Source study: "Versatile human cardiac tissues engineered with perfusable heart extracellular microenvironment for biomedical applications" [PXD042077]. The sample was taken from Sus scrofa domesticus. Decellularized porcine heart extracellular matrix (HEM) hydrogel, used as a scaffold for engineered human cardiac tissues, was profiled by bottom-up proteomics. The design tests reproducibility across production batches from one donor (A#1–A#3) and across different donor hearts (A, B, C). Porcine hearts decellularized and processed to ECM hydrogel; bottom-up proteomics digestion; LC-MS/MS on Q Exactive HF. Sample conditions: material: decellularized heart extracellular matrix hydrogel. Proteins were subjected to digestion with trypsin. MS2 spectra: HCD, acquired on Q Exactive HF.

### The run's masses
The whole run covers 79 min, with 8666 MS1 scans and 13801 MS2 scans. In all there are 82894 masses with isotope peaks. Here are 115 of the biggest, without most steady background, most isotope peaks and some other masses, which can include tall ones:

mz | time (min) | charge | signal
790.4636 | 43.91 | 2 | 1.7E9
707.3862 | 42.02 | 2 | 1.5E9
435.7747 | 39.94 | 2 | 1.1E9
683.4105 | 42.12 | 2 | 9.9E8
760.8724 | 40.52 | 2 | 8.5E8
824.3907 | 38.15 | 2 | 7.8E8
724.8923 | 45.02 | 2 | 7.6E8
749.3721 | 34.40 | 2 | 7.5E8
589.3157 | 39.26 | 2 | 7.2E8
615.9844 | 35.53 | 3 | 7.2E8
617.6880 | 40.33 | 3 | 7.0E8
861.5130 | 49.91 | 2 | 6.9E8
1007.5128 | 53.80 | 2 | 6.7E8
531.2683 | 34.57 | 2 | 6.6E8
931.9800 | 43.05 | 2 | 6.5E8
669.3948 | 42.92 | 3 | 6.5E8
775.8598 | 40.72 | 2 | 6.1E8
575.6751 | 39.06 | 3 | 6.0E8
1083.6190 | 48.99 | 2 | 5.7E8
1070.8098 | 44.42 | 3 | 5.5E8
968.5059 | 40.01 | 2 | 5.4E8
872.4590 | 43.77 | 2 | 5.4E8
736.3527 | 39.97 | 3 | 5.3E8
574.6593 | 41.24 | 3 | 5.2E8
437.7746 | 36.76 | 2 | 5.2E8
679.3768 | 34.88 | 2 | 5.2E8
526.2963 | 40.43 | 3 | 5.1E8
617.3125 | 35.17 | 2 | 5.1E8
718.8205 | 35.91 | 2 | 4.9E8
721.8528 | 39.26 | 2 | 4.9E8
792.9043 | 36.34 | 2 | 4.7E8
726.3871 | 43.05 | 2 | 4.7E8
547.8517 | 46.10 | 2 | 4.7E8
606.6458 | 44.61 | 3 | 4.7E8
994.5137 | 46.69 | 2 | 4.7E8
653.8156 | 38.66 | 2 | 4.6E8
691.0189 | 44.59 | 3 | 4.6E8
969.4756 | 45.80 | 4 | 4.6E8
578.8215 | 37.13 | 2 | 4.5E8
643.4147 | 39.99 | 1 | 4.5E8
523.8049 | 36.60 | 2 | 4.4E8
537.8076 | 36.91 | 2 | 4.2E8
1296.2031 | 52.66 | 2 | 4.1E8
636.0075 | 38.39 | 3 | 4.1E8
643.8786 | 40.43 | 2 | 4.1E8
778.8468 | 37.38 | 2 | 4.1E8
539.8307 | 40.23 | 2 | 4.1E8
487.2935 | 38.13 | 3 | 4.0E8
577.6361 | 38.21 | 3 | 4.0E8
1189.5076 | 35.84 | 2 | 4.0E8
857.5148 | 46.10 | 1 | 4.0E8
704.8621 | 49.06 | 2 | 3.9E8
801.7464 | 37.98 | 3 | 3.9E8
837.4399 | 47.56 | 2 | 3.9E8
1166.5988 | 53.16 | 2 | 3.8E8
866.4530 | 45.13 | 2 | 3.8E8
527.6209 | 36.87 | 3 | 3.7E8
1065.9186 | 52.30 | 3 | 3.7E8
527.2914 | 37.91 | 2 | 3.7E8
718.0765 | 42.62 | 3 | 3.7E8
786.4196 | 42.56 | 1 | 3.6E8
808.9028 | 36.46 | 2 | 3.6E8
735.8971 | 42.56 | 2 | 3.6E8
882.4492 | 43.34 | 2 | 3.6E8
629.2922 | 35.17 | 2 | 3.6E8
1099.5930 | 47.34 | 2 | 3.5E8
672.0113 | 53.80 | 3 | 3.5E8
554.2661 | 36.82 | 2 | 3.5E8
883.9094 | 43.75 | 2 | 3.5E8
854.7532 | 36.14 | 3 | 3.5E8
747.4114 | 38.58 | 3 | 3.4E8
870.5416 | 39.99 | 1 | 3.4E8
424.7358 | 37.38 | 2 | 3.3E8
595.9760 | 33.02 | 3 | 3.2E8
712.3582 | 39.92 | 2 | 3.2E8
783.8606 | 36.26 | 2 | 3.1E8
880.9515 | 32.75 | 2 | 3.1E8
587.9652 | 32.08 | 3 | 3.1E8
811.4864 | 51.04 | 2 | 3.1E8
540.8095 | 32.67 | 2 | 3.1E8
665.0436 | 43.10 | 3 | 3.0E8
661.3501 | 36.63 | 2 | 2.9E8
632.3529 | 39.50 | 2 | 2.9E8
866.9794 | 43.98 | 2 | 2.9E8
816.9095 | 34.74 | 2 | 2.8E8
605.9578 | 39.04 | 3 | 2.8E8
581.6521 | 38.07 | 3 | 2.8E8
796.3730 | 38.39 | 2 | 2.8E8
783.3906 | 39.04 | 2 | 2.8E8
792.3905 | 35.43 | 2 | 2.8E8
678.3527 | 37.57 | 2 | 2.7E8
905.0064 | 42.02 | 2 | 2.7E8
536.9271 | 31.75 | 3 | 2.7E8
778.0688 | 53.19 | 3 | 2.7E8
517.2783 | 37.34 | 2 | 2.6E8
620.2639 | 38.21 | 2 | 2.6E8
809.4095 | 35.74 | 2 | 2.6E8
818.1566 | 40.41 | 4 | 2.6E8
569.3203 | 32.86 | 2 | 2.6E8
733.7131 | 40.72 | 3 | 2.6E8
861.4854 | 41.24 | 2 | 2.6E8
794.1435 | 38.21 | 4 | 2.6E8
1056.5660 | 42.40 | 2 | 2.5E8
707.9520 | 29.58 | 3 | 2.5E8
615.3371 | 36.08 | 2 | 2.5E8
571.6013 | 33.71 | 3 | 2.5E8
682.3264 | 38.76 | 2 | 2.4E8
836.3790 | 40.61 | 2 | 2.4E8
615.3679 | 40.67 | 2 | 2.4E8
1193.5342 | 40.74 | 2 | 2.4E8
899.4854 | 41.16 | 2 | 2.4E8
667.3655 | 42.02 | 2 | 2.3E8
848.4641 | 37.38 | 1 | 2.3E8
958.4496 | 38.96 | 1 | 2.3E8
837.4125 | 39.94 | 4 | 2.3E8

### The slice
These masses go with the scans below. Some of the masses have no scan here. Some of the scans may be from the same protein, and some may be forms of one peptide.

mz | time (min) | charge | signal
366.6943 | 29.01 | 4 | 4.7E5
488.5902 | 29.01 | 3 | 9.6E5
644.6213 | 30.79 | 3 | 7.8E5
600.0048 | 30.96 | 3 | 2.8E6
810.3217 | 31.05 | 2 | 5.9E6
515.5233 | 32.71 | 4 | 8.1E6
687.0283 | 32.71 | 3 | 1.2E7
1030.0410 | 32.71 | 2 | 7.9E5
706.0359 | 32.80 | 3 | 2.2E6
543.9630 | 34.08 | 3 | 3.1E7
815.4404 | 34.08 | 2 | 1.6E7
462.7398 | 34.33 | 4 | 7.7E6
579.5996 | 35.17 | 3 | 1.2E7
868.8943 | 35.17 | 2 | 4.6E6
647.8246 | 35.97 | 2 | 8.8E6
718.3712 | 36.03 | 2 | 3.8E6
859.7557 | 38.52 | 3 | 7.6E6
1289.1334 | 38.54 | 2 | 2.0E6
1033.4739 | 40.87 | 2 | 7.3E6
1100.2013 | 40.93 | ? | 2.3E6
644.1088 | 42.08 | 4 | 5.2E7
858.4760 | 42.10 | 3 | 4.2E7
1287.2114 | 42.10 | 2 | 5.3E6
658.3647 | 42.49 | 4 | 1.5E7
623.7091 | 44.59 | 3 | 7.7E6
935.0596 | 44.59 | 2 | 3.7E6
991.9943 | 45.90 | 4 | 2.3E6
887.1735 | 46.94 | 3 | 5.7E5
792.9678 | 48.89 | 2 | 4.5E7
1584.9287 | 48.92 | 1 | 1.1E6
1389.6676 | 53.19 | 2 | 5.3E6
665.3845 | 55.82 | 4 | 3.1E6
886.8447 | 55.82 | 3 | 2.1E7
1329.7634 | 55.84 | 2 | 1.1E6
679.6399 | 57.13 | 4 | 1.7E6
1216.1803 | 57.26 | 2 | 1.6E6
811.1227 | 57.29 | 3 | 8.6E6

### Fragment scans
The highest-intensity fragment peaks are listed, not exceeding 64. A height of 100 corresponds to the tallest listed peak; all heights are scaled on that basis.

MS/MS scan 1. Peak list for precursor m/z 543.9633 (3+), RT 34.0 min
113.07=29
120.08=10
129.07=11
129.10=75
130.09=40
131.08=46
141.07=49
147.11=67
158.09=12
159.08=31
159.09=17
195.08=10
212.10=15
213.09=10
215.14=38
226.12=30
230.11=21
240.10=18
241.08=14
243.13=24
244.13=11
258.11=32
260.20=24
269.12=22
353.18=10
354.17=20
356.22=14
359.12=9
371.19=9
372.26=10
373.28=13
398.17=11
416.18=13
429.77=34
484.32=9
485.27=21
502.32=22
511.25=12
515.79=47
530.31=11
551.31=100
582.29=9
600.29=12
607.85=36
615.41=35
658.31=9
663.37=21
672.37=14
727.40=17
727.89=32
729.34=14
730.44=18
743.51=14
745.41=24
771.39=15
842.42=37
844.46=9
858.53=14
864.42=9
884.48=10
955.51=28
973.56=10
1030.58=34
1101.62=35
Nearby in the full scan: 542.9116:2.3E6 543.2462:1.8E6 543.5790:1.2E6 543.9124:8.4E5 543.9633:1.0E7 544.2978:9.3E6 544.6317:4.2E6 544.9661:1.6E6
Assignments: 129.07 [int. AG], 129.10 [y1-18], 130.09 [y1-17], 131.08 [a2], 141.07 [b2-18], 147.11 [y1], 159.08 [b2], 212.10 [int. TQ-18], 215.14 [int. EI-28], 230.11 [int. TQ], 240.10 [int. QE-18], 243.13 [int. EI], 244.13 [int. DK], 258.11 [int. QE], 260.20 [y2], 269.12 [b3-18], 353.18 [int. QEI-18], 356.22 [int. IEL], 359.12 [int. AGDD], 371.19 [int. QEI], 372.26 [y6^2+], 373.28 [y3], 398.17 [b4-18], 416.18 [b4], 429.77 [y7^2+], 484.32 [y4-18], 502.32 [y4], 511.25 [b5-18], 515.79 [y9^2+], 551.31 [y10^2+], 582.29 [b6-18], 600.29 [b6], 607.85 [y11^2+], 615.41 [y5], 663.37 [y12-18^2+], 672.37 [y12^2+], 727.40 [y13-18^2+], 727.89 [y13-17^2+], 743.51 [y6], 858.53 [y7], 973.56 [y8], 1030.58 [y9], 1101.62 [y10]
What it could be:
1) GTQEIAGDDKIELIK (99%)
From: Titin (A0A8D0P1X1)

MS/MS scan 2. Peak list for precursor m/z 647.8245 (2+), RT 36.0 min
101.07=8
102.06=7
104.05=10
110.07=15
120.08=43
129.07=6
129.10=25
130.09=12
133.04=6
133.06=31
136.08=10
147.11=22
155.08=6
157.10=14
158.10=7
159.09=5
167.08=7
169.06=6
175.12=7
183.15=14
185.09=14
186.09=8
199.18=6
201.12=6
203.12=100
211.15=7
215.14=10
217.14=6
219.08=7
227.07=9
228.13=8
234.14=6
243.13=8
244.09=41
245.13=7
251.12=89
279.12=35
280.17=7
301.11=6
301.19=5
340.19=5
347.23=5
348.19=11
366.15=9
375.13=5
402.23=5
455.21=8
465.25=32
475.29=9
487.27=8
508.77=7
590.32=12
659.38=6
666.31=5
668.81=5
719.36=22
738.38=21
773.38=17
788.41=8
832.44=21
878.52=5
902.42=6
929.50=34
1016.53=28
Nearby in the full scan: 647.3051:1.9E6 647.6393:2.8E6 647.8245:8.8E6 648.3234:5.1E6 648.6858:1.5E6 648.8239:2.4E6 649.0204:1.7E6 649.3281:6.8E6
Assignments: 101.07 [imm(Q)], 102.06 [imm(E)], 104.05 [imm(M)], 120.08 [imm(F)], 129.10 [y1-18], 130.09 [y1-17], 147.11 [y1], 157.10 [int. SP-28], 167.08 [int. SP-18], 183.15 [int. PL-28], 185.09 [int. SP], 201.12 [int. TV], 211.15 [int. PL], 215.14 [int. LE-28], 219.08 [int. MS], 243.13 [int. LE], 244.09 [int. DQ], 251.12 [a2], 279.12 [b2], 340.19 [int. PLE], 347.23 [y3], 366.15 [b3], 455.21 [int. PLED], 465.25 [y8^2+], 475.29 [y4], 508.77 [y9^2+], 590.32 [y5], 719.36 [y6], 832.44 [y7], 929.50 [y8], 1016.53 [y9]
What it could be:
1) FMSPLEDQTVK (99%)
From: Titin (A0A8D0P1X1)

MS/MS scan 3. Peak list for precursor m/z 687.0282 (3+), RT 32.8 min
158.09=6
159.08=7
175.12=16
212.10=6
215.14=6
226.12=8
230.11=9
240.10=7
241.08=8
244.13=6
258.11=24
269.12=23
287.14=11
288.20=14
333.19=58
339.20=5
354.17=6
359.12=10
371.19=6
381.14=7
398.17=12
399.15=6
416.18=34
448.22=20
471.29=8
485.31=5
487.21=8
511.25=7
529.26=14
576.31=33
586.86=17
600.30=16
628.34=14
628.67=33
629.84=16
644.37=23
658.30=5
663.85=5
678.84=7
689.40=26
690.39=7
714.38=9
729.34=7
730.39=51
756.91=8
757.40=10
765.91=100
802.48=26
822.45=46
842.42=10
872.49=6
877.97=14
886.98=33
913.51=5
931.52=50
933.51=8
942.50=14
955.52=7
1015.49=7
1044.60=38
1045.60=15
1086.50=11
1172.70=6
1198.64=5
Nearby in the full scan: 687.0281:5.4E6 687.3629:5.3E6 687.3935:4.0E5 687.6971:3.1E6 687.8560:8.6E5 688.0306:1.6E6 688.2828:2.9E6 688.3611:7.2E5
Relative to scan 1, this peptide measures about 429.19 Da heavier. Shared peaks include scan 1's b2, b4 and b6. Moved by the same mass: that scan's y1 to 576.31 (y5 here), y2 to 689.40 (y6 here), y3 to 802.48 (y7 here), y4 to 931.52 (y8 here), y5 to 1044.60 (y9 here).
Assignments: 158.09 [y1-17], 159.08 [b2], 175.12 [y1], 212.10 [int. TQ-18], 230.11 [int. TQ], 240.10 [int. QE-18], 244.13 [int. DK], 258.11 [int. QE], 269.12 [b3-18], 287.14 [b3], 333.19 [y3], 359.12 [int. AGDD], 371.19 [int. QEI], 398.17 [b4-18], 399.15 [b4-17], 416.18 [b4], 448.22 [y4], 511.25 [b5-18], 529.26 [b5], 576.31 [y5], 586.86 [y10^2+], 600.30 [b6], 644.37 [y11^2+], 689.40 [y6], 730.39 [y13^2+], 756.91 [y14-18^2+], 757.40 [y14-17^2+], 765.91 [y14^2+], 802.48 [y7], 822.45 [y15^2+], 877.97 [y16-18^2+], 886.98 [y16^2+], 913.51 [y8-18], 931.52 [y8], 942.50 [y17-17^2+], 1044.60 [y9], 1172.70 [y10]
What it could be:
1) GTQEIAGDDKIELIKDGTR (99%)
From: Titin (A0A8D0P1X1)

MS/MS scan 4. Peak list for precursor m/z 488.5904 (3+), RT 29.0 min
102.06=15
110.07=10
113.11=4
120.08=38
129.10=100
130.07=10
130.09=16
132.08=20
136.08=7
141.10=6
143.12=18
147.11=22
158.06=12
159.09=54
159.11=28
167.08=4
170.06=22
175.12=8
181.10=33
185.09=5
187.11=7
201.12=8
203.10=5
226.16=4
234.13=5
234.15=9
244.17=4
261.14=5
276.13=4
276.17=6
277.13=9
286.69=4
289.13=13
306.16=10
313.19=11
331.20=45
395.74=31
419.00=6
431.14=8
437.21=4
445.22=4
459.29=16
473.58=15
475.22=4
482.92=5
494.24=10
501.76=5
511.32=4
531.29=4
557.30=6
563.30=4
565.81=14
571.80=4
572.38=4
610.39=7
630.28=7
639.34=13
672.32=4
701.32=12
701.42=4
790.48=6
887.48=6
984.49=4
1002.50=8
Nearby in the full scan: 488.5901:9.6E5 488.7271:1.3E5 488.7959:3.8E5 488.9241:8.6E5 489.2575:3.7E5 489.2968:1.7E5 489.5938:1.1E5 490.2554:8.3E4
Assignments: 102.06 [imm(E)], 120.08 [imm(F)], 129.10 [y1-18], 130.09 [y1-17], 147.11 [y1], 159.09 [imm(W)], 234.15 [y2], 286.69 [y5^2+], 306.16 [a2], 313.19 [y3-18], 331.20 [y3], 431.14 [int. DGEE], 445.22 [b3-17], 459.29 [y4], 482.92 [precursor-17^3+], 501.76 [y9^2+], 557.30 [y10-17^2+], 565.81 [y10^2+], 572.38 [y5], 639.34 [y11^2+], 701.42 [y6], 887.48 [y8], 984.49 [y9-18], 1002.50 [y9]
What it could be:
1) WFKDGEEIKPSK (99%)
From: Titin (A0A8D0P1X1)

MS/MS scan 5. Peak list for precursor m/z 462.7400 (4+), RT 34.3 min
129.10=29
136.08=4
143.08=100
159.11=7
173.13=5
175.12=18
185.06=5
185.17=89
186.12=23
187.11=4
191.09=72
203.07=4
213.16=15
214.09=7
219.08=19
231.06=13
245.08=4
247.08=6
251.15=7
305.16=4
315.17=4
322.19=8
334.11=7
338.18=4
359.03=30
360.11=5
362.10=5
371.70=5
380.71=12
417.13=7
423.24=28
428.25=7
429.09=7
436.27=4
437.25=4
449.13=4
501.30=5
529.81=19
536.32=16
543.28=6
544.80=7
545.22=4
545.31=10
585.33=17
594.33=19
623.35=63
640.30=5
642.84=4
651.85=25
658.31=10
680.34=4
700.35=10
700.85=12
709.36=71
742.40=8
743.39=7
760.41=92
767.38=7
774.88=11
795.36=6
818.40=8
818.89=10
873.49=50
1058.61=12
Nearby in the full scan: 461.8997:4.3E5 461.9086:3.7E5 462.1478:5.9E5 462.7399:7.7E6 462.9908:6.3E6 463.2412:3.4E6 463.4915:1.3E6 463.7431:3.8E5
Assignments: 159.11 [int. VS-28], 175.12 [y1], 185.17 [a2], 186.12 [int. GK], 187.11 [int. VS], 191.09 [int. SM-28], 203.07 [int. DD-28], 213.16 [b2], 219.08 [int. SM], 231.06 [int. DD], 245.08 [int. DE], 247.08 [int. MD], 251.15 [int. IH], 305.16 [y2-17], 315.17 [int. EGK], 322.19 [y2], 334.11 [int. SMD], 338.18 [int. IHS], 360.11 [int. DDE], 362.10 [int. MDD], 371.70 [y6-18^2+], 380.71 [y6^2+], 417.13 [int. DDEG], 423.24 [y3], 428.25 [int. EGKI], 436.27 [int. GKIH], 437.25 [y7^2+], 449.13 [int. SMDD], 501.30 [y8^2+], 529.81 [y9^2+], 536.32 [y4], 585.33 [y10-18^2+], 594.33 [y10^2+], 623.35 [y5], 642.84 [y11-18^2+], 651.85 [y11^2+], 700.35 [y12-18^2+], 700.85 [y12-17^2+], 709.36 [y12^2+], 742.40 [y6-18], 760.41 [y6], 774.88 [y13^2+], 818.40 [y14^2+], 873.49 [y7], 1058.61 [y9]
What it could be:
1) LVSMDDEGKIHSITFR (99%)
From: Titin (A0A8D0P1X1)

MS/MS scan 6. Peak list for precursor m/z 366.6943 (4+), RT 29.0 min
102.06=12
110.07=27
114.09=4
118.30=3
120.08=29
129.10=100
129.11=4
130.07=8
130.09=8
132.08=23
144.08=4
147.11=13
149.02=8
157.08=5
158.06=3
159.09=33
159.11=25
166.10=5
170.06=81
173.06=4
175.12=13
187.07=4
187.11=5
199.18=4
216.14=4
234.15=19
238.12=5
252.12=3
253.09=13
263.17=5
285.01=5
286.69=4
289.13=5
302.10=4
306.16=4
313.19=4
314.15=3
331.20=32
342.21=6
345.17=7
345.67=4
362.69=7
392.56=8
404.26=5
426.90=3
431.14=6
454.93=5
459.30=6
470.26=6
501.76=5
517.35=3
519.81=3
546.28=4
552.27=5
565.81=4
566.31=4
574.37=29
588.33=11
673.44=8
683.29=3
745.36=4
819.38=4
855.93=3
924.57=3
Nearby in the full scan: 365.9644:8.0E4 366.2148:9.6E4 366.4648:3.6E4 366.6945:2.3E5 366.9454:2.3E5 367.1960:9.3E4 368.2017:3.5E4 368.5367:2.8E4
Same neutral mass as scan 4, at another charge and at about the same time. Recurring here: that scan's y1, y2, y3, y4, y5^2+, y9^2+ and y10^2+.
Assignments: 102.06 [imm(E)], 120.08 [imm(F)], 129.10 [y1-18], 130.09 [y1-17], 147.11 [y1], 159.09 [imm(W)], 166.10 [y3^2+], 216.14 [y2-18], 234.15 [y2], 286.69 [y5^2+], 302.10 [int. DGE], 306.16 [a2], 313.19 [y3-18], 331.20 [y3], 342.21 [y6-18^2+], 431.14 [int. DGEE], 459.30 [y4], 501.76 [y9^2+], 565.81 [y10^2+]
What it could be:
1) WFKDGEEIKPSK (99%)
From: Titin (A0A8D0P1X1)

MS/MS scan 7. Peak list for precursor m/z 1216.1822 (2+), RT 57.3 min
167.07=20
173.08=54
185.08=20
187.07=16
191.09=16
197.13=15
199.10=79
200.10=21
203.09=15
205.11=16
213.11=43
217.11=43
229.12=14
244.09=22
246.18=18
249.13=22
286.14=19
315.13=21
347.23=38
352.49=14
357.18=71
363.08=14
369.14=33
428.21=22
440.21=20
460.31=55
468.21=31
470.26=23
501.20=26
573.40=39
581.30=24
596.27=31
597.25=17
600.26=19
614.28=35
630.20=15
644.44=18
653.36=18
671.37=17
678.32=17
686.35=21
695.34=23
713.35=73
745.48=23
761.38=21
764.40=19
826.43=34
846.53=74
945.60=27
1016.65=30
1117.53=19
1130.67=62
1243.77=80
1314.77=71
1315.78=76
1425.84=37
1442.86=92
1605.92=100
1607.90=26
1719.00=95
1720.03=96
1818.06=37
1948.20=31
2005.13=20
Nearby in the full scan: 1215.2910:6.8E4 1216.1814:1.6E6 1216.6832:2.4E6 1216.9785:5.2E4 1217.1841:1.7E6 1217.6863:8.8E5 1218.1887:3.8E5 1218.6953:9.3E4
Assignments: 187.07 [int. GE], 200.10 [int. QA], 229.12 [b2], 244.09 [int. DQ], 246.18 [y2], 286.14 [int. GEV], 315.13 [int. DQA], 347.23 [y3], 357.18 [b3], 428.21 [b4], 460.31 [y4], 468.21 [b5-17], 573.40 [y5], 596.27 [b6-18], 597.25 [b6-17], 614.28 [b6], 644.44 [y6], 695.34 [b7-18], 713.35 [b7], 745.48 [y7], 826.43 [b8], 846.53 [y8], 945.60 [y9], 1016.65 [y10], 1117.53 [b10], 1130.67 [y11], 1243.77 [y12], 1425.84 [y14-17], 1442.86 [y14], 1605.92 [y15], 1719.00 [y16], 1818.06 [y17]
What it could be:
1) LDQAGEVLYQALNAVTTAILTVK (99%)
From: Titin (A0A8D0P1X1)

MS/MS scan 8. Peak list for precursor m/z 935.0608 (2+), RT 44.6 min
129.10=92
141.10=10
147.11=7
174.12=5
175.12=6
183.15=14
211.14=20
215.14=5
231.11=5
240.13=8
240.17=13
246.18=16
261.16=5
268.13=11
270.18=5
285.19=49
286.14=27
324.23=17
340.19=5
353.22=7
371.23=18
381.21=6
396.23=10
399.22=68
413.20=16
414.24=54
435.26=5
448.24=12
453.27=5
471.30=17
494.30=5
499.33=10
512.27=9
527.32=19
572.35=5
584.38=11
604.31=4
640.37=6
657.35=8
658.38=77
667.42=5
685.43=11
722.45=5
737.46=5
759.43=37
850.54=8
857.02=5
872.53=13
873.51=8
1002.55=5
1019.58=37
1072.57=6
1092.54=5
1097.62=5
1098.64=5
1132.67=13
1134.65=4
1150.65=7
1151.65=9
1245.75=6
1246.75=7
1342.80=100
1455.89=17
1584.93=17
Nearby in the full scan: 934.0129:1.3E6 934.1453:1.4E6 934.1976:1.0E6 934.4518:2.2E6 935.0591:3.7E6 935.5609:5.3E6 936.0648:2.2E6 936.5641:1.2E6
Assignments: 129.10 [a1], 147.11 [y1], 183.15 [int. LP-28], 211.14 [int. LP], 215.14 [int. IT], 246.18 [y2], 261.16 [int. IF], 285.19 [b2], 324.23 [int. LPL], 340.19 [int. ELP], 353.22 [int. KEL-18], 371.23 [int. KEL], 396.23 [b3-18], 399.22 [int. TPLS], 413.20 [int. PLSD], 414.24 [b3], 448.24 [y4], 453.27 [int. ELPL], 471.30 [int. PLIF], 499.33 [a4], 512.27 [int. PLSDV], 527.32 [b4], 584.38 [int. PLIFI], 640.37 [y6-18], 658.38 [y6], 685.43 [int. PLIFIT], 737.46 [b6], 759.43 [y7], 850.54 [b7], 857.02 [y15^2+], 1002.55 [y9-17], 1019.58 [y9], 1132.67 [y10], 1245.75 [y11], 1246.75 [y11 13C], 1342.80 [y12], 1455.89 [y13], 1584.93 [y14]
What it could be:
1) [Carbamidomethyl]-VKELPLIFITPLSDVK (85%)
From: Titin (A0A8D0P1X1)

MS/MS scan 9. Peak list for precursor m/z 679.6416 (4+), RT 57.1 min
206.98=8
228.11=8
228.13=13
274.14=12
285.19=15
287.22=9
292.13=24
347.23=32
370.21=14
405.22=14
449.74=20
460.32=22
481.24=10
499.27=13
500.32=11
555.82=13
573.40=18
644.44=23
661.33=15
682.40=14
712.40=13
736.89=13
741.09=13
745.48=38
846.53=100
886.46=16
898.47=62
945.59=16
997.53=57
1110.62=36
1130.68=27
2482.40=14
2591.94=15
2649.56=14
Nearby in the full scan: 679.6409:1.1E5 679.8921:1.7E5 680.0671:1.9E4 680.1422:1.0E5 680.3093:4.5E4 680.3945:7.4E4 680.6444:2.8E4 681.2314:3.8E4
Compared with scan 7, this peptide measures about 284.19 Da heavier. The peaks in common include scan 7's y3, y4, y5, y6, y7, y8, y9 and y11. Shifted by that mass: that scan's b4 to 712.40 (b6 here), b6 to 898.47 (b8 here), b7 to 997.53 (b9 here), b8 to 1110.62 (b10 here).
Assignments: 228.13 [int. LN], 274.14 [int. TTA], 285.19 [b2], 292.13 [int. YQ], 347.23 [y3], 370.21 [int. ALNA], 449.74 [b8^2+], 460.32 [y4], 499.27 [b9^2+], 555.82 [b10^2+], 573.40 [y5], 644.44 [y6], 712.40 [b6], 736.89 [b13^2+], 745.48 [y7], 846.53 [y8], 898.47 [b8], 945.59 [y9], 997.53 [b9], 1110.62 [b10], 1130.68 [y11]
What it could be:
1) [Carbamidomethyl]-VKLDQAGEVLYQALNAVTTAILTVK (65%)
2) VK[Carbamidomethyl]LDQAGEVLYQALNAVTTAILTVK (5%)
Too few site-determining ions to place the modification firmly.
From: Titin (A0A8D0P1X1), if the peptide is right

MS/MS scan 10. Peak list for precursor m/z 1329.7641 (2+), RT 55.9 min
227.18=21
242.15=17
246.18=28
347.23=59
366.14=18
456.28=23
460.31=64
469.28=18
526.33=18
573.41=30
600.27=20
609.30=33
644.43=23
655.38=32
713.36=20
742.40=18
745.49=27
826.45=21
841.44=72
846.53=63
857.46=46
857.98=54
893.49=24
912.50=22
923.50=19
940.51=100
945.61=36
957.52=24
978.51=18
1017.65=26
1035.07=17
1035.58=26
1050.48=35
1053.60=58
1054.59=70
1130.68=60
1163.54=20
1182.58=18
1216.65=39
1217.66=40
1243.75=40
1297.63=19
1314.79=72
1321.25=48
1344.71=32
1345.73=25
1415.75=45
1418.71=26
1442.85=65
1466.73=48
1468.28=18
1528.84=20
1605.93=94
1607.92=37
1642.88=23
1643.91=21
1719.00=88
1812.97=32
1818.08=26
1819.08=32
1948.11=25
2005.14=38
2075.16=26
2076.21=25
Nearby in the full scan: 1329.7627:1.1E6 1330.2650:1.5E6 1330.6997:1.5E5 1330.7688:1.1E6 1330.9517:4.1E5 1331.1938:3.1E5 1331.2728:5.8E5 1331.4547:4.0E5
Against scan 7, this peptide measures about 227.16 Da heavier. Shared peaks include scan 7's y8, y9, y11, y12, y14, y15, y16 and y17. Moved by the same mass: scan 7's b2 to 456.28 (b4 here), b4 to 655.38 (b6 here), b6 to 841.44 (b8 here), b7 to 940.51 (b9 here), b8 to 1053.60 (b10 here).
Assignments: 227.18 [int. IL], 246.18 [y2], 347.23 [y3], 456.28 [b4], 460.31 [y4], 573.41 [y5], 644.43 [y6], 655.38 [b6], 745.49 [y7], 841.44 [b8], 846.53 [y8], 857.46 [b16^2+], 923.50 [b9-17], 940.51 [b9], 945.61 [y9], 957.52 [b18^2+], 1035.07 [b20-17^2+], 1035.58 [b10-18], 1053.60 [b10], 1130.68 [y11], 1216.65 [b11], 1217.66 [b11 13C], 1243.75 [y12], 1314.79 [y13], 1321.25 [precursor-17^2+], 1344.71 [b12], 1415.75 [b13], 1442.85 [y14], 1528.84 [b14], 1605.93 [y15], 1642.88 [b15], 1719.00 [y16], 1812.97 [b17], 1818.08 [y17], 1819.08 [y17 13C], 2075.16 [y20]
What it could be:
1) VKLDQAGEVLYQALNAVTTAILTVK (99%)
From: Titin (A0A8D0P1X1)

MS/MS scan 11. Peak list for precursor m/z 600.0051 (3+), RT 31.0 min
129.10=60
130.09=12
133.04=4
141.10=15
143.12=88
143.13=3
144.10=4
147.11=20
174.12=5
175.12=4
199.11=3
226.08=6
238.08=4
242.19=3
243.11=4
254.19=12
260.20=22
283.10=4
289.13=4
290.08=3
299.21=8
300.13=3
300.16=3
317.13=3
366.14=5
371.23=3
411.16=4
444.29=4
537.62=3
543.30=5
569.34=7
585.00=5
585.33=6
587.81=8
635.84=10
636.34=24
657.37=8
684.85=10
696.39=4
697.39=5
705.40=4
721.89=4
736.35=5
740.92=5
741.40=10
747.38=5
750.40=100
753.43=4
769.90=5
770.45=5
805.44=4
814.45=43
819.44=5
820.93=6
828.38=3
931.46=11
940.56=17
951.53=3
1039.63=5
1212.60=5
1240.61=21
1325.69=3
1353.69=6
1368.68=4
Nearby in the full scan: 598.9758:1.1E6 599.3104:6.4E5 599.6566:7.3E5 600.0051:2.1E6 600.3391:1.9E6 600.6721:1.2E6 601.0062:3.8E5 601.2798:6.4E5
Assignments: 129.10 [y1-18], 130.09 [y1-17], 133.04 [imm(C(cam))], 141.10 [b2-18^2+], 143.12 [a1], 147.11 [y1], 199.11 [int. PT], 242.19 [y2-18], 260.20 [y2], 290.08 [int. C[Carbamidomethyl]E], 299.21 [b2], 300.16 [int. GEL], 371.23 [y3-18], 543.30 [y14^3+], 657.37 [y11^2+], 721.89 [y12^2+], 741.40 [y13-18^2+], 747.38 [y6], 750.40 [y13^2+], 769.90 [b13^2+], 805.44 [y14-18^2+], 814.45 [y14^2+], 931.46 [y8]
What it could be:
1) [Carbamidomethyl]-LKGELLRPSPTC[Carbamidomethyl]EIK (75%)
From: Titin (A0A8D0P1X1), if the peptide is right

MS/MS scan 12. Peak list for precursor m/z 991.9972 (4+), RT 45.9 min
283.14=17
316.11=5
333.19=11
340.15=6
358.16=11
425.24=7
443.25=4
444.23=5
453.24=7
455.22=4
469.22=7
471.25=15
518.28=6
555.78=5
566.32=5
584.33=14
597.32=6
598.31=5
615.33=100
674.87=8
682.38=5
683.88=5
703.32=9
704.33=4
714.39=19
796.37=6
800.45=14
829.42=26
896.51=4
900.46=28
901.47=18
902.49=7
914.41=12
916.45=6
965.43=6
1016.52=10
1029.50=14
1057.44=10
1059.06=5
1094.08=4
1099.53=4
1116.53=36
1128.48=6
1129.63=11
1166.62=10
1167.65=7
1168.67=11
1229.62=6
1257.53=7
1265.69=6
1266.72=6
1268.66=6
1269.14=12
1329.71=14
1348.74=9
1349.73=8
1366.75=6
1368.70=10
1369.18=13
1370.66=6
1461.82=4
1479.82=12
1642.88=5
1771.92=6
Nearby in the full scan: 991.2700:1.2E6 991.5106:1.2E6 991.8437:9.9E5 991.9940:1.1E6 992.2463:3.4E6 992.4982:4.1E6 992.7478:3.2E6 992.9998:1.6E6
Assignments: 283.14 [int. PGQ], 316.11 [int. DAE], 333.19 [y2], 340.15 [b3-18], 358.16 [b3], 444.23 [y3-17], 453.24 [b4-18], 455.22 [int. PIED], 469.22 [int. PGQW], 471.25 [b4], 518.28 [y4], 566.32 [b5-18], 584.33 [b5], 598.31 [y5-17], 615.33 [y5], 674.87 [b12-18^2+], 683.88 [b12^2+], 714.39 [y6], 829.42 [y7], 900.46 [y8], 1029.50 [y9], 1094.08 [b19^2+], 1116.53 [y10], 1166.62 [b10], 1229.62 [y11], 1265.69 [b11], 1268.66 [b22^2+], 1348.74 [b12-18], 1349.73 [b12-17], 1366.75 [b12], 1368.70 [b24^2+], 1461.82 [b13-18], 1479.82 [b13], 1642.88 [b14], 1771.92 [b15]
What it could be:
1) EVELLKPIEDVTIYEKESASFDAEISEADVPGQWK (99%)
From: Titin (A0A8D0P1X1)

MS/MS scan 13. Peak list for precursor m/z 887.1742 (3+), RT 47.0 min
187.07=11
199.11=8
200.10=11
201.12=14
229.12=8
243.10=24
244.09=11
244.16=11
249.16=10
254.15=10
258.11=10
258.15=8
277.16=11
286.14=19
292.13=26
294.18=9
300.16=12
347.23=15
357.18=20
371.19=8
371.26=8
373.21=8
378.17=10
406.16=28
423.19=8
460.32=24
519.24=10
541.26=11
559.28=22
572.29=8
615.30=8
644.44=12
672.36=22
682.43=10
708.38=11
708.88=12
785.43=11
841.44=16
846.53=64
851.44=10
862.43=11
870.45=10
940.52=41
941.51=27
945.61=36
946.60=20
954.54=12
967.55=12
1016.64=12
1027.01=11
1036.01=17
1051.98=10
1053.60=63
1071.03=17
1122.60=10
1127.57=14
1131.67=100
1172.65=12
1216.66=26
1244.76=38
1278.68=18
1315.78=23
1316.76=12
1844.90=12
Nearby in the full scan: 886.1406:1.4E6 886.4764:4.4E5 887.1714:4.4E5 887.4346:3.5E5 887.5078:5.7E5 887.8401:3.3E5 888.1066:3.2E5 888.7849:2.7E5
Against scan 10, the neutral mass is about 0.99 Da heavier. Recurring here: that scan's b9, b10, b11, y3, y4, y6, y8 and y9. Shifted by that mass: scan 10's y11 to 1131.67, y12 to 1244.76, y13 to 1315.78.
Assignments: 187.07 [int. GE], 200.10 [int. QA], 201.12 [int. VT], 229.12 [int. LD], 244.09 [int. DQ], 249.16 [int. LY-28], 258.11 [int. AGE], 277.16 [int. LY], 286.14 [int. GEV], 292.13 [int. YQ], 300.16 [int. ALN[Deamidated]], 347.23 [y3], 357.18 [int. LDQ], 371.19 [int. ALN[Deamidated]A], 460.32 [y4], 644.44 [y6], 708.38 [b13^2+], 708.88 [b13^2+ 13C], 841.44 [b8], 846.53 [y8], 940.52 [b9], 945.61 [y9], 1016.64 [y10], 1053.60 [b10], 1131.67 [y11], 1216.66 [b11], 1244.76 [y12], 1315.78 [y13]
What it could be:
1) VKLDQAGEVLYQALN[Deamidated]AVTTAILTVK (99%)
From: Titin (A0A8D0P1X1)

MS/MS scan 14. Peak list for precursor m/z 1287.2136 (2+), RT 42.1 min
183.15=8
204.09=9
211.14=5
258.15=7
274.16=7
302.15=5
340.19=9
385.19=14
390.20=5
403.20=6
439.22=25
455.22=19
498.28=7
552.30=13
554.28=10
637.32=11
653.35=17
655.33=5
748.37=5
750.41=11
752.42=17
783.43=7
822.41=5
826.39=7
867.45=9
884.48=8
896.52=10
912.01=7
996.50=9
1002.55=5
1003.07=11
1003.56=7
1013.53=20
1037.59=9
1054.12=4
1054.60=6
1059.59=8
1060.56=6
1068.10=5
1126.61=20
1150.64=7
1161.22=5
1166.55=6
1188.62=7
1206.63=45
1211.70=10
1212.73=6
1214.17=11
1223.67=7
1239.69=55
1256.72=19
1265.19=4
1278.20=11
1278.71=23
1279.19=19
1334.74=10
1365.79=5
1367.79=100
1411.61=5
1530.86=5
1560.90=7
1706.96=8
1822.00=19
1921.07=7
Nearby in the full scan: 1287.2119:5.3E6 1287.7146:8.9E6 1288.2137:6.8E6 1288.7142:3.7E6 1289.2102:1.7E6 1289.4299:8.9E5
Assignments: 183.15 [int. PI-28], 211.14 [int. PI], 258.15 [y2-18], 340.19 [int. PIE], 439.22 [y3], 455.22 [int. PIED], 552.30 [y4], 554.28 [int. PIEDV], 653.35 [y5], 655.33 [int. PIEDVT], 752.42 [y6], 867.45 [y7], 884.48 [b8], 996.50 [y8], 1002.55 [b18-18^2+], 1013.53 [b9], 1037.59 [y17^2+], 1059.59 [b19-17^2+], 1068.10 [b19^2+], 1126.61 [b10], 1188.62 [y10-18], 1206.63 [y10], 1211.70 [a11], 1214.17 [b21^2+], 1239.69 [b11], 1278.20 [precursor-18^2+], 1278.71 [precursor-17^2+], 1334.74 [y11], 1367.79 [b12], 1560.90 [y13], 1706.96 [b15], 1822.00 [b16], 1921.07 [b17]
What it could be:
1) LTLGDREVELLKPIEDVTIYEK (99%)
From: Titin (A0A8D0P1X1)

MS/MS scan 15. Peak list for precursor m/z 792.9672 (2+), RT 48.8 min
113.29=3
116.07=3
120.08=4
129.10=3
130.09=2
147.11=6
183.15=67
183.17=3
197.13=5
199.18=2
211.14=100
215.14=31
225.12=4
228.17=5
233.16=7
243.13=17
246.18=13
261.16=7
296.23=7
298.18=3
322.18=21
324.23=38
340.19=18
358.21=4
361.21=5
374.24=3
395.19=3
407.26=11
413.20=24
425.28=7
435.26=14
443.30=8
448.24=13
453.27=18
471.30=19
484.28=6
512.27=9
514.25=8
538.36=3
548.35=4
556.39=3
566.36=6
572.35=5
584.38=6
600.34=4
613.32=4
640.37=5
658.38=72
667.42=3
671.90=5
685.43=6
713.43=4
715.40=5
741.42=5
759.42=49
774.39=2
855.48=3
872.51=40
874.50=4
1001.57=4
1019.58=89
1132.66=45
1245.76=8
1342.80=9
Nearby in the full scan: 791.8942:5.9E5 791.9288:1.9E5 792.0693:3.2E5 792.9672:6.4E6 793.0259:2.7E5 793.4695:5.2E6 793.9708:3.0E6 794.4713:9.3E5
Compared with scan 8, this peptide measures about 284.19 Da lighter. Shared peaks include scan 8's y2, y4, y6, y7, y9, y10, y11 and y12. Shifted by that mass: that scan's b4 to 243.13 (b2 here), b6 to 453.27 (b4 here), b7 to 566.36 (b5 here).
Assignments: 120.08 [imm(F)], 129.10 [y1-18], 130.09 [y1-17], 147.11 [y1], 183.15 [int. LP-28], 211.14 [int. LP], 215.14 [a2], 225.12 [b2-18], 228.17 [y2-18], 233.16 [int. IF-28], 243.13 [b2], 246.18 [y2], 261.16 [int. IF], 298.18 [int. PLS], 322.18 [b3-18], 324.23 [int. LPL], 340.19 [b3], 361.21 [y3], 374.24 [int. LIF], 413.20 [int. PLSD], 425.28 [a4], 435.26 [b4-18], 448.24 [y4], 453.27 [b4], 471.30 [int. PLIF], 512.27 [int. PLSDV], 538.36 [a5], 548.35 [b5-18], 566.36 [b5], 584.38 [int. PLIFI], 640.37 [y6-18], 658.38 [y6], 671.90 [y12^2+], 685.43 [a6], 713.43 [b6], 741.42 [y7-18], 759.42 [y7], 855.48 [y8-17], 872.51 [y8], 1001.57 [y9-18], 1019.58 [y9], 1132.66 [y10], 1245.76 [y11], 1342.80 [y12]
What it could be:
1) ELPLIFITPLSDVK (99%)
From: Titin (A0A8D0P1X1)

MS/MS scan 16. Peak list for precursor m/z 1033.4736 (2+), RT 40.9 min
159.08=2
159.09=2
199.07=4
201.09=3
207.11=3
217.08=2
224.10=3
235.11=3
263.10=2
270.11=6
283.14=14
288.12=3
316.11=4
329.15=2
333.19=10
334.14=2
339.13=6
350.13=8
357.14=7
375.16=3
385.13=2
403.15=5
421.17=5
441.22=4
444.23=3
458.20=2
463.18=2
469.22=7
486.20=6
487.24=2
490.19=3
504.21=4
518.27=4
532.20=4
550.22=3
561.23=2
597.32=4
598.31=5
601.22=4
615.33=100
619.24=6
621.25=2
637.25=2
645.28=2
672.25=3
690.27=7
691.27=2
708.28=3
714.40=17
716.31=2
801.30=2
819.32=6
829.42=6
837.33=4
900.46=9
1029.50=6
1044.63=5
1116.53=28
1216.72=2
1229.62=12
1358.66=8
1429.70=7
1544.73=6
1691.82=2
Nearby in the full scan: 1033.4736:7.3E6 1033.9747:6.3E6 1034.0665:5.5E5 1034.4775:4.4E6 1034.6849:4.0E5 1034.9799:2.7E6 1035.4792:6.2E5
Against scan 12, the neutral mass is about 1899.03 Da lighter. Recurring here: that scan's y4, y5, y6, y7, y8, y9, y10 and y11.
Assignments: 159.08 [int. SA], 159.09 [imm(W)], 199.07 [b2-18], 201.09 [int. AE], 207.11 [int. SF-28], 217.08 [b2], 235.11 [int. SF], 263.10 [int. FD], 270.11 [b3-18], 283.14 [int. PGQ], 288.12 [b3], 316.11 [int. DAE], 333.19 [y2], 334.14 [int. FDA], 350.13 [int. SFD], 357.14 [b4-18], 375.16 [b4], 421.17 [int. ASFD], 444.23 [y3-17], 463.18 [int. FDAE], 469.22 [int. PGQW], 504.21 [b5-18], 518.27 [y4], 598.31 [y5-17], 615.33 [y5], 619.24 [b6-18], 637.25 [b6], 690.27 [b7-18], 708.28 [b7], 714.40 [y6], 819.32 [b8-18], 829.42 [y7], 837.33 [b8], 900.46 [y8], 1029.50 [y9], 1116.53 [y10], 1229.62 [y11], 1358.66 [y12], 1429.70 [y13], 1544.73 [y14]
What it could be:
1) ESASFDAEISEADVPGQWK (99%)
From: Titin (A0A8D0P1X1)

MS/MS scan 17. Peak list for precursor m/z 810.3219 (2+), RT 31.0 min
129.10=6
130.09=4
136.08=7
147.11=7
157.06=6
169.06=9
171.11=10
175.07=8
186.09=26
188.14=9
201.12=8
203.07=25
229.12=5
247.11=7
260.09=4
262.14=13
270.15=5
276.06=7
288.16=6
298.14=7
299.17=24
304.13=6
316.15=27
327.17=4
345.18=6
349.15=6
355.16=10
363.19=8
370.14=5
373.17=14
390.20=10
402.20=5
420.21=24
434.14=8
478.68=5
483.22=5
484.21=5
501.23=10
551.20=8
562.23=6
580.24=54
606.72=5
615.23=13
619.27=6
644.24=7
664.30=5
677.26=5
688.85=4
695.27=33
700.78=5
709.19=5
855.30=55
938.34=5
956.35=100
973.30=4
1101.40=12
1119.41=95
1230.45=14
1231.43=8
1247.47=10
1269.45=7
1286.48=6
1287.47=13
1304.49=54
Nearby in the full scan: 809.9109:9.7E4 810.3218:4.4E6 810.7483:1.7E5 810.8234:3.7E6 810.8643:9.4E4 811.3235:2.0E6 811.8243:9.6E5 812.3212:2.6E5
Assignments: 129.10 [y1-18], 130.09 [y1-17], 136.08 [imm(Y)], 147.11 [y1], 171.11 [int. IG], 175.07 [a2], 186.09 [int. GQ], 201.12 [int. DI-28], 203.07 [b2], 229.12 [int. DI], 262.14 [y2], 276.06 [int. C[Carbamidomethyl]D], 288.16 [a3], 298.14 [b3-18], 299.17 [int. IGQ], 316.15 [b3], 345.18 [y3-18], 349.15 [int. GQY], 355.16 [b4-18], 363.19 [y3], 373.17 [b4], 402.20 [y4-18], 420.21 [y4], 434.14 [int. DC[Carbamidomethyl]GT], 478.68 [y8^2+], 483.22 [b5-18], 484.21 [b5-17], 501.23 [b5], 551.20 [y9-18^2+], 562.23 [y5-18], 580.24 [y5], 615.23 [y10-18^2+], 644.24 [y11-17^2+], 664.30 [b6], 677.26 [y6-18], 695.27 [y6], 700.78 [y12-17^2+], 855.30 [y7], 938.34 [y8-18], 956.35 [y8], 1101.40 [y9-18], 1119.41 [y9], 1230.45 [y10-17], 1247.47 [y10], 1286.48 [y11-18], 1287.47 [y11-17], 1304.49 [y11]
What it could be:
1) SDIGQYTC[Carbamidomethyl]DC[Carbamidomethyl]GTDK (99%)
From: Titin (A0A8D0P1X1)

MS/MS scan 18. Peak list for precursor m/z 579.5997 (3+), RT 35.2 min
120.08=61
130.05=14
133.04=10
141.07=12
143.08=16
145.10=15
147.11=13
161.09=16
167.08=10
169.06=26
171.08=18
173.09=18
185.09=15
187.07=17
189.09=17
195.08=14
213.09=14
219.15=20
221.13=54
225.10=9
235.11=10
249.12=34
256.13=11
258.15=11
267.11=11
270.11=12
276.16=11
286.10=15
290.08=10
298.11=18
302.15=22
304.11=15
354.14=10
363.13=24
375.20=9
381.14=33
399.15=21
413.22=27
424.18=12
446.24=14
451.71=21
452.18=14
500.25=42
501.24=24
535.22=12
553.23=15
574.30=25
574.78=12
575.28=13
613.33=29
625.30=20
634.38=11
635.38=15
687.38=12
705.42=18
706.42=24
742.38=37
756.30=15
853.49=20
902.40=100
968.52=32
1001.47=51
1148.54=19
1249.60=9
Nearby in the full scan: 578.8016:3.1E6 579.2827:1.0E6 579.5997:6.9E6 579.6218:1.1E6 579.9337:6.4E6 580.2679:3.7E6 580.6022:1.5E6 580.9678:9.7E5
Assignments: 120.08 [imm(F)], 133.04 [imm(C(cam))], 145.10 [int. TA-28], 147.11 [y1], 169.06 [b2-18], 173.09 [int. TA], 187.07 [b2], 221.13 [int. TF-28], 225.10 [int. SH], 249.12 [int. TF], 258.15 [y2-18], 267.11 [int. HE], 276.16 [y2], 290.08 [int. C[Carbamidomethyl]E], 298.11 [b3-18], 354.14 [int. SHE], 399.15 [b4-18], 413.22 [y3], 451.71 [y7^2+], 500.25 [y4], 501.24 [y8^2+], 574.78 [y9^2+], 613.33 [y5], 625.30 [y10^2+], 742.38 [y6], 902.40 [y7], 1001.47 [y8], 1148.54 [y9], 1249.60 [y10]
What it could be:
1) EGETATFVC[Carbamidomethyl]ELSHEK (99%)
From: Titin (A0A8D0P1X1)

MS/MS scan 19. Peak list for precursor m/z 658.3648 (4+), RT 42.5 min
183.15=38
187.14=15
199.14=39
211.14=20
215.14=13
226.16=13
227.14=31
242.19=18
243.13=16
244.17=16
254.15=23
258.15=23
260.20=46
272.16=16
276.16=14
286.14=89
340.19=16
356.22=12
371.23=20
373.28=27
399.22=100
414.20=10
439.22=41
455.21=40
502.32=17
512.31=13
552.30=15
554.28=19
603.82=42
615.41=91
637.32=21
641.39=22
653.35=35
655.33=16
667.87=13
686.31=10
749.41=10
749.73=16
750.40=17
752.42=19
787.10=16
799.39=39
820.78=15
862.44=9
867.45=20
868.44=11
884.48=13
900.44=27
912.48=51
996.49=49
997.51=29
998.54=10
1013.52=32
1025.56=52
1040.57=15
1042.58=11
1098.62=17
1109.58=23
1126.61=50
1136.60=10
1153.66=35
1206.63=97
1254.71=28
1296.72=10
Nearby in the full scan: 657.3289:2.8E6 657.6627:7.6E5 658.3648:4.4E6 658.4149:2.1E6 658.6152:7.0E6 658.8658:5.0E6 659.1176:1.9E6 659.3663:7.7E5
Assignments: none made
What it could be: no reliable match

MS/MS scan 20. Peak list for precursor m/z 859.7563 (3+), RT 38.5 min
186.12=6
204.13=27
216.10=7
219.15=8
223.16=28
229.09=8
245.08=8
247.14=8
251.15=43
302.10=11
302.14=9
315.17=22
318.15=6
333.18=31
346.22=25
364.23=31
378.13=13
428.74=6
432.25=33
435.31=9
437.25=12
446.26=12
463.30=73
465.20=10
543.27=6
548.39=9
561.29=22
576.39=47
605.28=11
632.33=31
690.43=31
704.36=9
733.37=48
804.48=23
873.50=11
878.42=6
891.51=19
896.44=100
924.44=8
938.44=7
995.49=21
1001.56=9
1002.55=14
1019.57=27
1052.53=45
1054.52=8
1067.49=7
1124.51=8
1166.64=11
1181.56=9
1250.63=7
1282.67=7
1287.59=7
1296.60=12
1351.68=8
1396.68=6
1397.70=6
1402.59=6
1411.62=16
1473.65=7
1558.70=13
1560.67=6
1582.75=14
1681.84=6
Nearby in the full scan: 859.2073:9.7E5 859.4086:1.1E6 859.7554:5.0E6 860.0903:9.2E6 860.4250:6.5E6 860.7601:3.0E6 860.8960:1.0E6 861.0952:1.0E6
Assignments: 186.12 [y2-18], 204.13 [y2], 216.10 [int. SQ], 223.16 [a2], 229.09 [int. NN], 245.08 [int. DE], 251.15 [b2], 302.10 [int. DEG], 302.14 [int. TAE], 315.17 [y3-18], 333.18 [y3], 346.22 [b3-18], 364.23 [b3], 378.13 [int. FDD], 432.25 [y4], 435.31 [a4], 437.25 [b8-18^2+], 446.26 [b8^2+], 463.30 [b4], 465.20 [int. YTAE], 543.27 [y5-18], 548.39 [a5], 561.29 [y5], 576.39 [b5], 632.33 [y6], 690.43 [b6], 733.37 [y7], 804.48 [b7], 873.50 [b8-18], 878.42 [y8-18], 891.51 [b8], 896.44 [y8], 1001.56 [b9-18], 1019.57 [b9], 1052.53 [y10], 1166.64 [b10], 1181.56 [y11], 1296.60 [y12], 1396.68 [b12], 1411.62 [y13], 1558.70 [y14], 1582.75 [b14]
What it could be:
1) HILVINNSQFDDEGVYTAEVEGK (99%)
From: Titin (A0A8D0P1X1)

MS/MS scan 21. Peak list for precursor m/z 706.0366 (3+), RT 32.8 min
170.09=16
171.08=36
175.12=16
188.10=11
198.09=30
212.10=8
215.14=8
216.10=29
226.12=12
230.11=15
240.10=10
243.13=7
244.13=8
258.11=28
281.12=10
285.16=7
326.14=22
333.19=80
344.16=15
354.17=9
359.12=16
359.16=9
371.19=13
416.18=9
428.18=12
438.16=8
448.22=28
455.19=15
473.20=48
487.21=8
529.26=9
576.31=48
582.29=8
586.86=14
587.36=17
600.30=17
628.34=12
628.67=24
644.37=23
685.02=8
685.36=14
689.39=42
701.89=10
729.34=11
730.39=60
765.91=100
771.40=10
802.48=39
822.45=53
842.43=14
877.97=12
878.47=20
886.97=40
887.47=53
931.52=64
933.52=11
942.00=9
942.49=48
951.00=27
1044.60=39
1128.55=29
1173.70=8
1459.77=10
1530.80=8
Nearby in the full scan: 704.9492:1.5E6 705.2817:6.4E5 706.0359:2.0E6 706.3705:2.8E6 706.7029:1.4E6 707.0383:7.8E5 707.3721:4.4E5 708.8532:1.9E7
Compared with scan 3, the neutral mass is about 57.03 Da heavier. Recurring here: scan 3's y8, y9, y10^2+, y11^2+, y13^2+, y14^2+, y15^2+ and y16^2+. Moved by the same mass: that scan's b2 to 216.10, b3 to 344.16, b4 to 473.20.
Assignments: 175.12 [y1], 188.10 [a2], 198.09 [b2-18], 212.10 [int. TQ-18], 215.14 [int. EI-28], 216.10 [b2], 230.11 [int. TQ], 240.10 [int. QE-18], 243.13 [int. EI], 244.13 [int. DK], 258.11 [int. QE], 326.14 [b3-18], 333.19 [y3], 344.16 [b3], 359.12 [int. AGDD], 359.16 [int. TQE], 371.19 [int. QEI], 416.18 [int. GDDK], 448.22 [y4], 455.19 [b4-18], 473.20 [b4], 576.31 [y5], 586.86 [y10^2+], 587.36 [y10^2+ 13C], 644.37 [y11^2+], 689.39 [y6], 701.89 [y12^2+], 730.39 [y13^2+], 765.91 [y14^2+], 802.48 [y7], 822.45 [y15^2+], 877.97 [y16-18^2+], 878.47 [y16-18^2+ 13C], 886.97 [y16^2+], 887.47 [y16^2+ 13C], 931.52 [y8], 942.00 [y17-18^2+], 942.49 [y17-17^2+], 951.00 [y17^2+], 1044.60 [y9], 1459.77 [y13], 1530.80 [y14]
What it could be:
1) [Carbamidomethyl]-GTQEIAGDDKIELIKDGTR (65%)
From: Titin (A0A8D0P1X1), if the peptide is right

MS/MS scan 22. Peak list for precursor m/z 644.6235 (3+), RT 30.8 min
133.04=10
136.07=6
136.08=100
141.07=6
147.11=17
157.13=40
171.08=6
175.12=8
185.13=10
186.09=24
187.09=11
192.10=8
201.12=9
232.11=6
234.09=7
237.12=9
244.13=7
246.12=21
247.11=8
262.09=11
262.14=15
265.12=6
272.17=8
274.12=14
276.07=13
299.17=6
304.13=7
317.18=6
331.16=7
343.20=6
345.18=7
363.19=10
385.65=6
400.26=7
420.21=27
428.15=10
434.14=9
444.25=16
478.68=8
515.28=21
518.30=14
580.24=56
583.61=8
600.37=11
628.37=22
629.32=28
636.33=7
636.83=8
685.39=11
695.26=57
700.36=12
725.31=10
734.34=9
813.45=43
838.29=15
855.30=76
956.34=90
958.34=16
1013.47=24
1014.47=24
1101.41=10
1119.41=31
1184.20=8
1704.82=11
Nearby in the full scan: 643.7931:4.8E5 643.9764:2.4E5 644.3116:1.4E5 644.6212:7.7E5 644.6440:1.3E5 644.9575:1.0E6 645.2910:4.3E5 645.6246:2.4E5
Against scan 17, this peptide measures about 312.22 Da heavier. Recurring here: that scan's y3, y4, y5, y6, y7, y8, y8^2+ and y9. Shifted by that mass: scan 17's b2 to 515.28 (b5 here), b3 to 628.37 (b6 here), b4 to 685.39 (b7 here), b5 to 813.45 (b8 here).
Assignments: 133.04 [imm(C(cam))], 136.08 [imm(Y)], 147.11 [y1], 157.13 [a2], 185.13 [b2], 186.09 [int. GQ], 234.09 [int. TC[Carbamidomethyl]-28], 237.12 [int. YT-28], 244.13 [y2-18], 247.11 [int. YT-18], 262.09 [int. TC[Carbamidomethyl]], 262.14 [y2], 265.12 [int. YT], 276.07 [int. C[Carbamidomethyl]D], 299.17 [int. IGQ], 331.16 [int. KSD], 343.20 [b7^2+], 345.18 [y3-18], 363.19 [y3], 400.26 [b4], 420.21 [y4], 428.15 [y7^2+], 434.14 [int. DC[Carbamidomethyl]GT], 444.25 [int. LKSD], 478.68 [y8^2+], 515.28 [b5], 580.24 [y5], 600.37 [a6], 628.37 [b6], 685.39 [b7], 695.26 [y6], 813.45 [b8], 855.30 [y7], 956.34 [y8], 1101.41 [y9-18], 1119.41 [y9]
What it could be:
1) ALKSDIGQYTC[Carbamidomethyl]DC[Carbamidomethyl]GTDK (99%)
From: Titin (A0A8D0P1X1)

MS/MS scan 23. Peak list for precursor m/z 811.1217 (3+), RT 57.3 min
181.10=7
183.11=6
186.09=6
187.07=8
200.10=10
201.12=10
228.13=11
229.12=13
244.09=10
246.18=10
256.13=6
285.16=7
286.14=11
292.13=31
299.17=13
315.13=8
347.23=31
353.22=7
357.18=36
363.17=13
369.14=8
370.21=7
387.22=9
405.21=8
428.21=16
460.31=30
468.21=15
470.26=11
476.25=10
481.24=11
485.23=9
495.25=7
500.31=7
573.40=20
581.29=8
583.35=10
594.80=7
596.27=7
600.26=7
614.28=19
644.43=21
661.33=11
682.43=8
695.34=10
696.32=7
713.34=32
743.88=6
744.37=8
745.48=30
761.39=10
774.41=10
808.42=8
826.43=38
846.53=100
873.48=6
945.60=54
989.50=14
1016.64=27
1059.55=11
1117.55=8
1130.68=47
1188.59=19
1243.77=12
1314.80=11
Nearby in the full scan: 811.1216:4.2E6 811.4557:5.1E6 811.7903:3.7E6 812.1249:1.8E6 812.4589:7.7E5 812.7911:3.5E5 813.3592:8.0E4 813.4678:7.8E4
Same neutral mass as scan 7, at another charge and at about the same time. Recurring here: that scan's y5, y6, y7, y8, y9, y10, y11 and y12.
Assignments: 186.09 [int. NA], 187.07 [int. GE], 200.10 [int. QA], 201.12 [a2], 228.13 [int. LN], 229.12 [b2], 244.09 [int. DQ], 246.18 [y2], 285.16 [int. NAV], 286.14 [int. GEV], 292.13 [int. YQ], 299.17 [int. ALN], 315.13 [int. DQA], 347.23 [y3], 357.18 [b3], 363.17 [int. YQA], 370.21 [int. ALNA], 387.22 [int. TTAI], 405.21 [int. LYQ], 428.21 [b4], 460.31 [y4], 468.21 [b5-17], 476.25 [int. LYQA], 485.23 [b5], 500.31 [y10-17^2+], 573.40 [y5], 596.27 [b6-18], 614.28 [b6], 644.43 [y6], 695.34 [b7-18], 696.32 [b7-17], 713.34 [b7], 745.48 [y7], 808.42 [b8-18], 826.43 [b8], 846.53 [y8], 945.60 [y9], 989.50 [b9], 1016.64 [y10], 1117.55 [b10], 1130.68 [y11], 1188.59 [b11], 1243.77 [y12], 1314.80 [y13]
What it could be:
1) LDQAGEVLYQALNAVTTAILTVK (99%)
From: Titin (A0A8D0P1X1)

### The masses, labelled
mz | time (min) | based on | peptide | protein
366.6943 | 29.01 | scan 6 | WFKDGEEIKPSK | Titin (A0A8D0P1X1)
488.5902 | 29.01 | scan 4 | WFKDGEEIKPSK | Titin (A0A8D0P1X1)
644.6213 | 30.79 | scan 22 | ALKSDIGQYTC[Carbamidomethyl]DC[Carbamidomethyl]GTDK | Titin (A0A8D0P1X1)
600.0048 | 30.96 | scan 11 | [Carbamidomethyl]-LKGELLRPSPTC[Carbamidomethyl]EIK (uncertain) | Titin (A0A8D0P1X1), if the peptide is right
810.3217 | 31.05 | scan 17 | SDIGQYTC[Carbamidomethyl]DC[Carbamidomethyl]GTDK | Titin (A0A8D0P1X1)
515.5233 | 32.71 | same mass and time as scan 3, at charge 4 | GTQEIAGDDKIELIKDGTR | Titin (A0A8D0P1X1)
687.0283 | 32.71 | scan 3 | GTQEIAGDDKIELIKDGTR | Titin (A0A8D0P1X1)
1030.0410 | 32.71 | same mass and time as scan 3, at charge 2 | GTQEIAGDDKIELIKDGTR | Titin (A0A8D0P1X1)
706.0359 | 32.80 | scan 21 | [Carbamidomethyl]-GTQEIAGDDKIELIKDGTR (uncertain) | Titin (A0A8D0P1X1), if the peptide is right
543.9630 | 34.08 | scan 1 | GTQEIAGDDKIELIK | Titin (A0A8D0P1X1)
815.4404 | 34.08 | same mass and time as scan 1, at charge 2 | GTQEIAGDDKIELIK | Titin (A0A8D0P1X1)
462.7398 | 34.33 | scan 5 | LVSMDDEGKIHSITFR | Titin (A0A8D0P1X1)
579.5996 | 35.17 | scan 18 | EGETATFVC[Carbamidomethyl]ELSHEK | Titin (A0A8D0P1X1)
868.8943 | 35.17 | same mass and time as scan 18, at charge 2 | EGETATFVC[Carbamidomethyl]ELSHEK | Titin (A0A8D0P1X1)
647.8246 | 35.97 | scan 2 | FMSPLEDQTVK | Titin (A0A8D0P1X1)
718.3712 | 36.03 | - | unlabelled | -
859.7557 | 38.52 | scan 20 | HILVINNSQFDDEGVYTAEVEGK | Titin (A0A8D0P1X1)
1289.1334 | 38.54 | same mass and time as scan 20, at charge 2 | HILVINNSQFDDEGVYTAEVEGK | Titin (A0A8D0P1X1)
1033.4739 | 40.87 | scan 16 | ESASFDAEISEADVPGQWK | Titin (A0A8D0P1X1)
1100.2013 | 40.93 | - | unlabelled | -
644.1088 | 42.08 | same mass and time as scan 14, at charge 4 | LTLGDREVELLKPIEDVTIYEK | Titin (A0A8D0P1X1)
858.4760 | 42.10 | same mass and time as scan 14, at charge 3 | LTLGDREVELLKPIEDVTIYEK | Titin (A0A8D0P1X1)
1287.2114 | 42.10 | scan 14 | LTLGDREVELLKPIEDVTIYEK | Titin (A0A8D0P1X1)
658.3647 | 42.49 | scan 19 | unlabelled | -
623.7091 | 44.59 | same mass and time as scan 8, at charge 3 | [Carbamidomethyl]-VKELPLIFITPLSDVK | Titin (A0A8D0P1X1)
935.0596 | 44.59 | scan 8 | [Carbamidomethyl]-VKELPLIFITPLSDVK | Titin (A0A8D0P1X1)
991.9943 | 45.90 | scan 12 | EVELLKPIEDVTIYEKESASFDAEISEADVPGQWK | Titin (A0A8D0P1X1)
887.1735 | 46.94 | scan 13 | VKLDQAGEVLYQALN[Deamidated]AVTTAILTVK | Titin (A0A8D0P1X1)
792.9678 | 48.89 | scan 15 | ELPLIFITPLSDVK | Titin (A0A8D0P1X1)
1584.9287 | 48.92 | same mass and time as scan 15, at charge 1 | ELPLIFITPLSDVK | Titin (A0A8D0P1X1)
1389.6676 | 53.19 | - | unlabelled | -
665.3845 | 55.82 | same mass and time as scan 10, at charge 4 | VKLDQAGEVLYQALNAVTTAILTVK | Titin (A0A8D0P1X1)
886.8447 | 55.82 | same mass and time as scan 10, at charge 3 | VKLDQAGEVLYQALNAVTTAILTVK | Titin (A0A8D0P1X1)
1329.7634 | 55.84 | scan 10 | VKLDQAGEVLYQALNAVTTAILTVK | Titin (A0A8D0P1X1)
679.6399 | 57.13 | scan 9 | [Carbamidomethyl]-VKLDQAGEVLYQALNAVTTAILTVK (uncertain) | Titin (A0A8D0P1X1), if the peptide is right
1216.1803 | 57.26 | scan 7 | LDQAGEVLYQALNAVTTAILTVK | Titin (A0A8D0P1X1)
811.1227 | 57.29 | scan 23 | LDQAGEVLYQALNAVTTAILTVK | Titin (A0A8D0P1X1)

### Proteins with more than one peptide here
- Scans 1, 2, 3, 4, 5, 6, 7, 8, 10, 12, 13, 14, 15, 16, 17, 18, 20, 22 and 23: 16 peptides of Titin (A0A8D0P1X1). These scans cover residues 4998-5038, 5066-5090, 5147-5169, 5184-5209, 5443-5458, 5483-5501, 5581-5596, 5658-5669 and 5687-5703 of its 27034 residues. Scans 9, 11 and 21 may belong here too.